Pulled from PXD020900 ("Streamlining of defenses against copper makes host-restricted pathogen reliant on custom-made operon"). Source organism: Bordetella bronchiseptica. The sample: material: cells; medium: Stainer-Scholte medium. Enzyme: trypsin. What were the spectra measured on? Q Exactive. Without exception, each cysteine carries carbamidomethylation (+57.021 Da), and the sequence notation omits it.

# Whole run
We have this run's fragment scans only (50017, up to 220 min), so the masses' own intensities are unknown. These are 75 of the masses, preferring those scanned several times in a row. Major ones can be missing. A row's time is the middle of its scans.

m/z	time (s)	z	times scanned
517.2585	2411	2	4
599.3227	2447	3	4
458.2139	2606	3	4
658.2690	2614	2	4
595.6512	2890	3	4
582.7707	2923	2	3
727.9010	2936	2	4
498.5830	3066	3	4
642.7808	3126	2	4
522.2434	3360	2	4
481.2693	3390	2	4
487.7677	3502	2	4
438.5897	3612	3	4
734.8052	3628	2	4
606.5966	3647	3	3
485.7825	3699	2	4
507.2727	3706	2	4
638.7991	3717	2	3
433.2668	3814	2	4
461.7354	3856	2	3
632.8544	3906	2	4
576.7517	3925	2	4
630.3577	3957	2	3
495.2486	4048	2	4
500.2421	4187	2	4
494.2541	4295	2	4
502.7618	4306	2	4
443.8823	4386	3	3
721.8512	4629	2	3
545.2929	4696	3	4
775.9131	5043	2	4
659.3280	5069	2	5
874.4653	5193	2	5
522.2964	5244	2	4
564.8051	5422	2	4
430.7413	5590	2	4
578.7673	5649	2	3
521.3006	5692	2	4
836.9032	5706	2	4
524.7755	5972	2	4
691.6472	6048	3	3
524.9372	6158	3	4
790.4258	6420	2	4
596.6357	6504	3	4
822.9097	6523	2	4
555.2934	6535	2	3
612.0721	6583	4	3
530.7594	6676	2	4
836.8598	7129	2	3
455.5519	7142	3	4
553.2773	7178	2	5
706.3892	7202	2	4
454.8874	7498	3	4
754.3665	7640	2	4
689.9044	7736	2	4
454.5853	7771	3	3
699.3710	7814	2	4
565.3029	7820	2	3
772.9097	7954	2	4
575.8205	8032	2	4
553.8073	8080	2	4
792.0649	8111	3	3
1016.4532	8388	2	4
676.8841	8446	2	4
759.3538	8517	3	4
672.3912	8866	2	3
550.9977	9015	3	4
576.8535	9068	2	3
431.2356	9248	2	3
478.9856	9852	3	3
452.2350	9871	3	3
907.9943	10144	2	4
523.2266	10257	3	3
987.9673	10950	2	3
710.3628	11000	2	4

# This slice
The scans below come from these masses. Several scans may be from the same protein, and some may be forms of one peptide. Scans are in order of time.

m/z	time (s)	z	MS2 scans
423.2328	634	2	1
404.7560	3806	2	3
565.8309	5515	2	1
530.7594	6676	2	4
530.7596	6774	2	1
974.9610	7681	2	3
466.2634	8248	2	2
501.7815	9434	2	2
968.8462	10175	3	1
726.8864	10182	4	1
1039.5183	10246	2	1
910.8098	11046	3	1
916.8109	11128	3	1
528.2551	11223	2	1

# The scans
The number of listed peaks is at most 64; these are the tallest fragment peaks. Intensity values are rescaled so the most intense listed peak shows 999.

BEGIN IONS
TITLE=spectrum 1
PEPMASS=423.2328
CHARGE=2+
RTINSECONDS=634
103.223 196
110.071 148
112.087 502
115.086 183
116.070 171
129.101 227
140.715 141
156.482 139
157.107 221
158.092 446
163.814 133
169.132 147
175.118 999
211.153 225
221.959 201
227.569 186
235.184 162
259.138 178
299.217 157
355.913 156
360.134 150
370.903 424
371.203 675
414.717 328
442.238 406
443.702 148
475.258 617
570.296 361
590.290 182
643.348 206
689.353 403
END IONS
Fragment assignments: 175.118 [y1 +R], 475.258 [y4 +AQT], 590.290 [y5 +D], 689.353 [y6 +V], 371.203 [b3 +RVD], 442.238 [b4 +A], 570.296 [b5 +Q], 157.107 [y1-H2O], 158.092 [y1-NH3], 259.138 [y2-NH3], 414.717 [parent-NH3++], 112.087 [imm R-NH3]
Call: RVDAQTR (confidence 0.99)

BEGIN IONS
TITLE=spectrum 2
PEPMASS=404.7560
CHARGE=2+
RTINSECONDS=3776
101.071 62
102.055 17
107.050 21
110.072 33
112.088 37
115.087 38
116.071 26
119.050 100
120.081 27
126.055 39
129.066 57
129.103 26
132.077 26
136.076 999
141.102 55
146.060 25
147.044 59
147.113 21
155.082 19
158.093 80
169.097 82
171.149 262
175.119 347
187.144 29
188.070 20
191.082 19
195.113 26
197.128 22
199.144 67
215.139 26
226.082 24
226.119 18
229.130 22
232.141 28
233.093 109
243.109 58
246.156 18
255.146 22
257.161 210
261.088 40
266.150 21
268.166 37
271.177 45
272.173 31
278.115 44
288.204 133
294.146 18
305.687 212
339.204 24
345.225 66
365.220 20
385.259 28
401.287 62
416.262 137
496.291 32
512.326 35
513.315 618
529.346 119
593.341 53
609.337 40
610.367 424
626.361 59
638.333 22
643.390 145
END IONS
Fragment assignments: 175.119 [y1 +R], 246.156 [y2 +A], 345.225 [y3 +V], 416.262 [y4 +A], 513.315 [y5 +P], 257.161 [y5++], 610.367 [y6 +P], 305.687 [y6++], 199.144 [b2 +VV], 158.093 [y1-NH3], 229.130 [y2-NH3], 496.291 [y5-NH3], 593.341 [y6-NH3], 171.149 [a2], 141.102 [internal PA-CO], 169.097 [internal PA], 195.113 [internal PP], 197.128 [internal VP], 266.150 [internal PPA], 268.166 [internal PAV], 339.204 [internal PAVA], 365.220 [internal VPPA], 112.088 [imm R-NH3]
Call: VVPPAVAR (confidence 0.99)

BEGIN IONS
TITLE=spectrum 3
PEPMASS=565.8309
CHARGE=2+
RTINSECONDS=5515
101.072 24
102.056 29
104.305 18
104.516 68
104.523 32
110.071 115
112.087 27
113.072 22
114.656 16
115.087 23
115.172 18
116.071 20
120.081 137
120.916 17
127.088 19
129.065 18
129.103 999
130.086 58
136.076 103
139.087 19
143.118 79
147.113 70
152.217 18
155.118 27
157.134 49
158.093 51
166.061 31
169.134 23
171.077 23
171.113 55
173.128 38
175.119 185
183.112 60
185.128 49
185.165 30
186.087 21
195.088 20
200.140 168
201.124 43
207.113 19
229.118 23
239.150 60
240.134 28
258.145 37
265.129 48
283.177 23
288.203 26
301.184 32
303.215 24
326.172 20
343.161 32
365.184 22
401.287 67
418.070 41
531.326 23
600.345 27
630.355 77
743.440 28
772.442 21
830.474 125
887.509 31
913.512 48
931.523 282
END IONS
Fragment assignments: 175.119 [y1 +R], 288.203 [y2 +L], 401.287 [y3 +L], 630.355 [y5 +ND], 743.440 [y6 +I], 830.474 [y7 +S], 931.523 [y8 +T], 200.140 [b2 +AK], 301.184 [b3 +T], 158.093 [y1-NH3], 913.512 [y8-H2O], 183.112 [b2-NH3], 283.177 [b3-H2O], 343.161 [internal IND], 112.087 [imm R-NH3]
Call: AKTSINDLLR (confidence 0.99)

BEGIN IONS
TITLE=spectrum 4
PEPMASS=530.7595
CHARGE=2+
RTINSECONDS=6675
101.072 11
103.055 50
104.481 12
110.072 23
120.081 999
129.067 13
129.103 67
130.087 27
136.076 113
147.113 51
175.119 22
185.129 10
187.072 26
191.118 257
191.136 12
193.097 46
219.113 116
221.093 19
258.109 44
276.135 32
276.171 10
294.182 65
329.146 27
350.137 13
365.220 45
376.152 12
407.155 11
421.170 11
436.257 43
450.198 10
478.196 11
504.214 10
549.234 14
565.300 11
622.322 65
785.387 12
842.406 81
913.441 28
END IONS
Fragment assignments: 147.113 [y1 +K], 294.182 [y2 +F], 365.220 [y3 +A], 436.257 [y4 +A], 565.300 [y5 +E], 622.322 [y6 +G], 785.387 [y7 +Y], 842.406 [y8 +G], 913.441 [y9 +A], 219.113 [b2 +FA], 276.135 [b3 +G], 129.103 [y1-H2O], 130.087 [y1-NH3], 276.171 [y2-H2O], 191.118 [a2], 101.072 [internal AG-CO], 129.067 [internal AG], 187.072 [internal GE], 193.097 [internal GY-CO], 221.093 [internal GY], 258.109 [internal GEA], 329.146 [internal GEAA], 350.137 [internal YGE], 407.155 [internal GYGE], 421.170 [internal YGEA], 120.081 [imm F], 136.076 [imm Y]
Call: FAGYGEAAFK (confidence 0.99)

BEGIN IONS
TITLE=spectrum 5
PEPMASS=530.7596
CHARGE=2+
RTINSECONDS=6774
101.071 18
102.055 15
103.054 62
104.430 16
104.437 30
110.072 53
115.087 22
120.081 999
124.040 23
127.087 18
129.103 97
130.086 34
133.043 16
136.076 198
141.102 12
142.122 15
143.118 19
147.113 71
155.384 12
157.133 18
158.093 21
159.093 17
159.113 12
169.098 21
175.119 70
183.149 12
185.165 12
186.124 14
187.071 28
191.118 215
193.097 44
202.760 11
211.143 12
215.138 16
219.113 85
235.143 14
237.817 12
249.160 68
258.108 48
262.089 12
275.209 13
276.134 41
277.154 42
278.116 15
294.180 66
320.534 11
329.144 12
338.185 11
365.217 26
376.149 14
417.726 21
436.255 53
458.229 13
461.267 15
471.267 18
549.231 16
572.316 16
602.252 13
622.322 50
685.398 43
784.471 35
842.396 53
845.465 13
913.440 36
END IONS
Same precursor as scan 4, but 2 min later. The peaks in common include that scan's b3, y1, y2, y3, y4, y6, y8 and y9.
Fragment assignments: 147.113 [y1 +K], 294.180 [y2 +F], 365.217 [y3 +A], 436.255 [y4 +A], 622.322 [y6 +GE], 842.396 [y8 +GY], 913.440 [y9 +A], 219.113 [b2 +FA], 276.134 [b3 +G], 129.103 [y1-H2O], 130.086 [y1-NH3], 277.154 [y2-NH3], 191.118 [a2], 187.071 [internal GE], 258.108 [internal GEA], 329.144 [internal GEAA], 102.055 [imm E], 120.081 [imm F], 136.076 [imm Y]
Call: FAGYGEAAFK (confidence 0.99)

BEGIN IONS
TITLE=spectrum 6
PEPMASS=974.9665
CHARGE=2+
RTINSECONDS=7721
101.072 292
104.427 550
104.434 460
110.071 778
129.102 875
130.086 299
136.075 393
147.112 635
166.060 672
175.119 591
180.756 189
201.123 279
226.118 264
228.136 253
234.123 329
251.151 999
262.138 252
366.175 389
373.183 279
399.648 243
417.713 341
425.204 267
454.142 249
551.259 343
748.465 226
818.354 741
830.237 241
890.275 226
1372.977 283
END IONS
Fragment assignments: 147.112 [y1 +K], 262.138 [y2 +D], 425.204 [y3 +Y], 251.151 [b2 +LH], 366.175 [b3 +D], 551.259 [b5 +NA], 129.102 [y1-H2O], 130.086 [y1-NH3], 101.072 [imm Q], 110.071 [imm H], 136.075 [imm Y]
Call: LHDNAVM(ox)GQGPLQFYDK (confidence 0.90)

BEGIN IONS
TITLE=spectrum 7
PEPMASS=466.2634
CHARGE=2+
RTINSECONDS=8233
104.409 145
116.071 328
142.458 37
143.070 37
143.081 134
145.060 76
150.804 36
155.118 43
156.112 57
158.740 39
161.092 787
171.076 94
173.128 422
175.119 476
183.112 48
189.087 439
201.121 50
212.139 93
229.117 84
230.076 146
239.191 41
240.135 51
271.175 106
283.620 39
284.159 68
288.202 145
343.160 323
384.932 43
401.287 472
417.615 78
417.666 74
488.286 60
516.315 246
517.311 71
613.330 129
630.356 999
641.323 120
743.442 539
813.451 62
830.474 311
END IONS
Against scan 3, this peptide measures about 199.14 Da lighter. Shared peaks include that scan's y1, y2, y3, y5, y6 and y7.
Fragment assignments: 175.119 [y1 +R], 288.202 [y2 +L], 401.287 [y3 +L], 516.315 [y4 +D], 630.356 [y5 +N], 743.442 [y6 +I], 830.474 [y7 +S], 189.087 [b2 +TS], 271.175 [y2-NH3], 613.330 [y5-NH3], 813.451 [y7-NH3], 171.076 [b2-H2O], 284.159 [b3-H2O], 161.092 [a2], 173.128 [internal SI-CO], 183.112 [internal SI-H2O], 201.121 [internal SI], 229.117 [internal DL], 230.076 [internal ND], 343.160 [internal IND]
Call: TSINDLLR (confidence 0.99)

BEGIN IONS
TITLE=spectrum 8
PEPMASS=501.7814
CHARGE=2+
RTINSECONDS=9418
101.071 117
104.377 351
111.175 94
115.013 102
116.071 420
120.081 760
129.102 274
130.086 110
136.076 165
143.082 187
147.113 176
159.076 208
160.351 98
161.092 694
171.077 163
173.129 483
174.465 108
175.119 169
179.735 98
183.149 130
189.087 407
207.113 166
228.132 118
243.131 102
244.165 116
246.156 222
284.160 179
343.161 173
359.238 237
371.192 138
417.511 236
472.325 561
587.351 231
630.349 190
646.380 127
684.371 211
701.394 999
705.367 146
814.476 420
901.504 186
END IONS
Relative to scan 7, the neutral mass is about 71.04 Da heavier. Shared peaks include scan 7's b2. Moved by the same mass: scan 7's y1 to 246.156 (y2 here), y2 to 359.238 (y3 here), y3 to 472.325 (y4 here), y4 to 587.351 (y5 here), y5 to 701.394 (y6 here).
Fragment assignments: 246.156 [y2 +RA], 359.238 [y3 +L], 472.325 [y4 +L], 587.351 [y5 +D], 701.394 [y6 +N], 814.476 [y7 +I], 901.504 [y8 +S], 189.087 [b2 +TS], 684.371 [y6-NH3], 171.077 [b2-H2O], 284.160 [b3-H2O], 161.092 [a2], 228.132 [internal IN], 343.161 [internal IND]
Call: TSINDLLRA (confidence 0.99)

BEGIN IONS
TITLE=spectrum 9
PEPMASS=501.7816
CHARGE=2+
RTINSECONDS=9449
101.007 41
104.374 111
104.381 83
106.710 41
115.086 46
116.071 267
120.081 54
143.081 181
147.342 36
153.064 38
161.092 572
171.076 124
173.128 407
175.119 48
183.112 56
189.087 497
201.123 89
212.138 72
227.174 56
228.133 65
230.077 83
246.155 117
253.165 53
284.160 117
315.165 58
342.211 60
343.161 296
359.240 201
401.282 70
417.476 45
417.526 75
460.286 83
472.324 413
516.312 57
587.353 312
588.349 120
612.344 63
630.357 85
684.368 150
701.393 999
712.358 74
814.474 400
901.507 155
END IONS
The same precursor as scan 8. Recurring here: that scan's b2, y2, y3, y4, y5, y6, y7 and y8.
Fragment assignments: 246.155 [y2 +RA], 359.240 [y3 +L], 472.324 [y4 +L], 587.353 [y5 +D], 701.393 [y6 +N], 814.474 [y7 +I], 901.507 [y8 +S], 189.087 [b2 +TS], 342.211 [y3-NH3], 684.368 [y6-NH3], 171.076 [b2-H2O], 284.160 [b3-H2O], 161.092 [a2], 173.128 [internal SI-CO], 183.112 [internal SI-H2O], 201.123 [internal SI], 227.174 [internal LL], 228.133 [internal IN], 230.077 [internal ND], 315.165 [internal SIN], 343.161 [internal IND]
Call: TSINDLLRA (confidence 0.99)

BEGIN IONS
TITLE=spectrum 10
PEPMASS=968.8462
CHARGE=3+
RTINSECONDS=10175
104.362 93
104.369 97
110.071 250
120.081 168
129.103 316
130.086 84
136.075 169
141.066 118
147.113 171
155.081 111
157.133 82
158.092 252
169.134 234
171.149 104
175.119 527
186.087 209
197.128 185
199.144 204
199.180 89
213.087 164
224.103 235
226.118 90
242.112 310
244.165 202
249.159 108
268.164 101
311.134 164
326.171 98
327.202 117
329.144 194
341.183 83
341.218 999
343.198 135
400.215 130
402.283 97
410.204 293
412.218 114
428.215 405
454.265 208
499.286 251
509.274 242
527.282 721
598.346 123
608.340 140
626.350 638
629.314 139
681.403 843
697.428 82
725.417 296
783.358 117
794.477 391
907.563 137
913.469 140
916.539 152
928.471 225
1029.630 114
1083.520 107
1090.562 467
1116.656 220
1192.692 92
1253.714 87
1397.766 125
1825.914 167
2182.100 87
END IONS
Fragment assignments: 175.119 [y1 +R], 402.283 [y3 +VK], 916.539 [y8], 1029.630 [y9 +L], 1116.656 [y10 +S], 1253.714 [y11 +H], 1397.766 [y13 +GS], 1825.914 [y17], 913.469 [y17++], 1090.562 [y21++], 197.128 [b2 +VP], 341.183 [b4 +SG], 428.215 [b5 +S], 527.282 [b6 +V], 626.350 [b7 +V], 725.417 [b8 +V], 158.092 [y1-NH3], 410.204 [b5-H2O], 509.274 [b6-H2O], 608.340 [b7-H2O], 169.134 [a2], 499.286 [a6], 697.428 [a8], 155.081 [internal PG], 171.149 [internal VV-CO], 199.144 [internal VV], 224.103 [internal PSG-H2O], 242.112 [internal PSG], 329.144 [internal PSGS], 343.198 [internal GSVV], 110.071 [imm H]
Call: VPSGSVVVPGSLPSEDGSHSLACAVIVKR (confidence 0.99)

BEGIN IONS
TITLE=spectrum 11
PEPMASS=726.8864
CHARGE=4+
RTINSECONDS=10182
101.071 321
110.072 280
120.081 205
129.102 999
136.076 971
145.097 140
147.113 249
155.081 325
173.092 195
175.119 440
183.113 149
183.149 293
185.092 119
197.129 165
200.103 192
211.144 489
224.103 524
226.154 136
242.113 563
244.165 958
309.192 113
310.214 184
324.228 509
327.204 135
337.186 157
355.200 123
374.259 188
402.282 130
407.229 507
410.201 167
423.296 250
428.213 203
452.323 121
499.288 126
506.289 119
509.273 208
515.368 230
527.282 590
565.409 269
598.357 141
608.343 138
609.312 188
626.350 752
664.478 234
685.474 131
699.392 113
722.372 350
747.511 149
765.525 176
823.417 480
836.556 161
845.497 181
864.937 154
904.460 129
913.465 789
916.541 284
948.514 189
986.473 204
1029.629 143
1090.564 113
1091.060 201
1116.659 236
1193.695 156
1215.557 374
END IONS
The same neutral mass as scan 10, in a different charge state and at about the same time. Shared peaks include scan 10's b7, y1, y3, y8, y9, y10, y17++ and y21++.
Fragment assignments: 175.119 [y1 +R], 402.282 [y3 +VK], 515.368 [y4 +I], 685.474 [y6 +AV], 845.497 [y7 +C], 916.541 [y8 +A], 1029.629 [y9 +L], 1116.659 [y10 +S], 699.392 [y13++ +GSH], 864.937 [y16++ +SED], 913.465 [y17++ +P], 609.312 [y17+++], 1090.564 [y21++], 197.129 [b2 +VP], 428.213 [b5 +SGS], 527.282 [b6 +V], 626.350 [b7 +V], 904.460 [y17-H2O++], 410.201 [b5-H2O], 509.273 [b6-H2O], 608.343 [b7-H2O], 948.514 [b11-H2O], 499.288 [a6], 598.357 [a7], 224.103 [internal PSG-H2O], 242.113 [internal PSG], 355.200 [internal PGSL], 110.072 [imm H], 1091.060 [y21++ iso1]
Call: VPSGSVVVPGSLPSEDGSHSLACAVIVKR (confidence 0.99)
Apparently also in the isolation window: KLPIIVTAQGGDYTSEVYPK, 3+, precursor 727.06. Ions: 147.113 [y1], 244.165 [y2], 407.229 [y3], 452.323 [b4], 565.409 [b5], 664.478 [b6], 722.372 [y6], 765.525 [b7], 823.417 [y7], 836.556 [b8], 1193.695 [b12], 1215.557 [y11]

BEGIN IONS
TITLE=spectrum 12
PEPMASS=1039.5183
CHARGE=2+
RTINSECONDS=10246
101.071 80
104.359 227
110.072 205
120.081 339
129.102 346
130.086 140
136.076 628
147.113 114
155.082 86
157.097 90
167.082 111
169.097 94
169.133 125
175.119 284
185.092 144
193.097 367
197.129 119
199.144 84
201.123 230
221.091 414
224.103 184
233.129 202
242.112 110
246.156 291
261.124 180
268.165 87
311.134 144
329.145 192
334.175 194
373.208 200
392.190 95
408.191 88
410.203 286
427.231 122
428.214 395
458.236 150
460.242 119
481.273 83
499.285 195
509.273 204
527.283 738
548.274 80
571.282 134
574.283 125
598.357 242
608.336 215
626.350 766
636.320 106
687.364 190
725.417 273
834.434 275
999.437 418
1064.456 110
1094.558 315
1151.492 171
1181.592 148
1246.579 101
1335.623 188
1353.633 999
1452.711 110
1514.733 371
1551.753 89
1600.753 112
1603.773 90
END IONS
Compared with scan 11, this peptide measures about 826.49 Da lighter. Shared peaks include scan 11's b2, b5, b6 and b7.
Fragment assignments: 427.231 [y4], 571.282 [y6 +GS], 999.437 [y10], 1353.633 [y14], 1452.711 [y15 +V], 1551.753 [y16 +V], 197.129 [b2 +VP], 428.214 [b5 +SGS], 527.283 [b6 +V], 626.350 [b7 +V], 725.417 [b8 +V], 1335.623 [y14-H2O], 410.203 [b5-H2O], 509.273 [b6-H2O], 608.336 [b7-H2O], 169.133 [a2], 499.285 [a6], 598.357 [a7], 224.103 [internal PSG-H2O], 242.112 [internal PSG], 329.145 [internal PSGS], 110.072 [imm H]
Call: VPSGSVVVPGSLPSEDGSHSLA (confidence 0.90)

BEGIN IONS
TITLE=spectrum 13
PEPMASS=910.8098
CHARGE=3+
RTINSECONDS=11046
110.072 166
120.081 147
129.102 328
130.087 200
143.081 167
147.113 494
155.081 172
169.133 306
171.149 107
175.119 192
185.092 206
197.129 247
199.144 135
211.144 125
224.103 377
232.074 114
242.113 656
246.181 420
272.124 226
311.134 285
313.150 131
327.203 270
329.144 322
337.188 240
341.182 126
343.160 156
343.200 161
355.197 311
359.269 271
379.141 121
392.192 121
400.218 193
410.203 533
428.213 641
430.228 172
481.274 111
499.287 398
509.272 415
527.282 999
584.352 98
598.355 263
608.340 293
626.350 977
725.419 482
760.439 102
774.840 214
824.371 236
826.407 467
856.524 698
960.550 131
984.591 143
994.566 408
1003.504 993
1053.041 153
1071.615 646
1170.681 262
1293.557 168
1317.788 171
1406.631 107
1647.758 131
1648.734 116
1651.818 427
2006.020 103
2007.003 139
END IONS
Fragment assignments: 147.113 [y1 +K], 246.181 [y2 +V], 359.269 [y3 +I], 760.439 [y7], 960.550 [y9 +SL], 1651.818 [y16], 826.407 [y16++], 1003.504 [y20++], 1053.041 [y21++ +V], 197.129 [b2 +VP], 341.182 [b4 +SG], 428.213 [b5 +S], 527.282 [b6 +V], 626.350 [b7 +V], 725.419 [b8 +V], 129.102 [y1-H2O], 130.087 [y1-NH3], 410.203 [b5-H2O], 509.272 [b6-H2O], 608.340 [b7-H2O], 169.133 [a2], 400.218 [a5], 499.287 [a6], 598.355 [a7], 155.081 [internal PG], 171.149 [internal VV-CO], 185.092 [internal PS], 199.144 [internal VV], 211.144 [internal LP], 224.103 [internal PSG-H2O], 232.074 [internal AC], 242.113 [internal PSG], 329.144 [internal PSGS], 343.200 [internal GSVV], 355.197 [internal PGSL], 110.072 [imm H]
Call: VPSGSVVVPGSLPSED(-h2o)GSHSLACAVIVK (confidence 0.25); alternatively VPSGSVVVPGSLPSE(-h2o)DGSHSLACAVIVK (confidence 0.05); alternatively another sequence or form (confidence 0.70)
The site of the modification is ambiguous.

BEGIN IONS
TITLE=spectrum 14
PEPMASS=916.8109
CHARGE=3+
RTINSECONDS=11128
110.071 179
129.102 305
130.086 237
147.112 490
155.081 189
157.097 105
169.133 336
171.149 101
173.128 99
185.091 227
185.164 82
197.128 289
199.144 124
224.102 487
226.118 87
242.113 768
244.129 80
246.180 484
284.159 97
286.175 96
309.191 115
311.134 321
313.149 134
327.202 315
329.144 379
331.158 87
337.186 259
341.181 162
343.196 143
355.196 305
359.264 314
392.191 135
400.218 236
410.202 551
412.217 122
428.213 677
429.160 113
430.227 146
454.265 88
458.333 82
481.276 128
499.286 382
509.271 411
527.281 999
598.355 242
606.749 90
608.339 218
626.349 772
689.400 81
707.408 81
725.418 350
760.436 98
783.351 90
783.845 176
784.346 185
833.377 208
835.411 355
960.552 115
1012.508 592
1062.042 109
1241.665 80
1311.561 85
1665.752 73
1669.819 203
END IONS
Relative to scan 11, this peptide measures about 156.11 Da lighter. Recurring here: scan 11's b2, b5, b6 and b7. Shifted by that mass: scan 11's y3 to 246.180 (y2 here), y4 to 359.264 (y3 here), y7 to 689.400 (y6 here), y8 to 760.436 (y7 here), y10 to 960.552 (y9 here).
Fragment assignments: 147.112 [y1 +K], 246.180 [y2 +V], 359.264 [y3 +I], 458.333 [y4 +V], 689.400 [y6 +CA], 760.436 [y7 +A], 960.552 [y9 +SL], 1241.665 [y12 +GSH], 1669.819 [y16], 835.411 [y16++], 1012.508 [y20++], 1062.042 [y21++ +V], 197.128 [b2 +VP], 284.159 [b3 +S], 341.181 [b4 +G], 428.213 [b5 +S], 527.281 [b6 +V], 626.349 [b7 +V], 725.418 [b8 +V], 129.102 [y1-H2O], 130.086 [y1-NH3], 410.202 [b5-H2O], 509.271 [b6-H2O], 608.339 [b7-H2O], 707.408 [b8-H2O], 169.133 [a2], 400.218 [a5], 499.286 [a6], 598.355 [a7], 155.081 [internal PG], 157.097 [internal PS-CO], 171.149 [internal VV-CO], 185.091 [internal PS], 199.144 [internal VV], 224.102 [internal PSG-H2O], 226.118 [internal GSV-H2O], 242.113 [internal PSG], 244.129 [internal GSV], 286.175 [internal SVV], 329.144 [internal PSGS], 331.158 [internal SGSV], 343.196 [internal GSVV], 355.196 [internal PGSL], 429.160 [internal PSED], 110.071 [imm H]
Call: VPSGSVVVPGSLPSEDGSHSLACAVIVK (confidence 0.98)

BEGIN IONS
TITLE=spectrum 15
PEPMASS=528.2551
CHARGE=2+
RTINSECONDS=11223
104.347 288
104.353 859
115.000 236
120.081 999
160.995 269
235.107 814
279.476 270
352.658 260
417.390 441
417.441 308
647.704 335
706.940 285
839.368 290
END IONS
Fragment assignments: 235.107 [b2 +YA]
Call: YANTQRM(ox)R (confidence 0.25); alternatively another sequence or form (confidence 0.75)

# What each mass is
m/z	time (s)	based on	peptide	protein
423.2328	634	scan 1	RVDAQTR	dapD
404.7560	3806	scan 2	VVPPAVAR	dapD
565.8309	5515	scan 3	AKTSINDLLR	dapD
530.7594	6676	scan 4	FAGYGEAAFK	dapD
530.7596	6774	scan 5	FAGYGEAAFK	dapD
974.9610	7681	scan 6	LHDNAVM(ox)GQGPLQFYDK	dapD
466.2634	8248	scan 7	TSINDLLR	dapD
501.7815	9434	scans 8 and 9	TSINDLLRA	dapD
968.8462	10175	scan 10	VPSGSVVVPGSLPSEDGSHSLACAVIVKR	dapD
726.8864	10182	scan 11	VPSGSVVVPGSLPSEDGSHSLACAVIVKR	dapD
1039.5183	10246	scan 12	VPSGSVVVPGSLPSEDGSHSLA	dapD
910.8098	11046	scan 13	VPSGSVVVPGSLPSED(-h2o)GSHSLACAVIVK (only a guess)	dapD, if the peptide is right
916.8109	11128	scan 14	VPSGSVVVPGSLPSEDGSHSLACAVIVK	dapD
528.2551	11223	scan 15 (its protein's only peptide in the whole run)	YANTQRM(ox)R (only a guess)	ABC transporter, permease protein (A0ABR4RJ24), if the peptide is right (rests on one peptide)

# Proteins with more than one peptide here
- Scans 1, 2, 3, 4, 5, 6, 7, 8, 9, 10, 11, 12 and 14: 10 peptides of 2,3,4,5-tetrahydropyridine-2,6-dicarboxylate N-succinyltransferase (dapD, P0A4U9). These scans cover residues 70-86, 91-100, 106-113 and 228-273 of its 273 residues. Scan 13 may belong here too.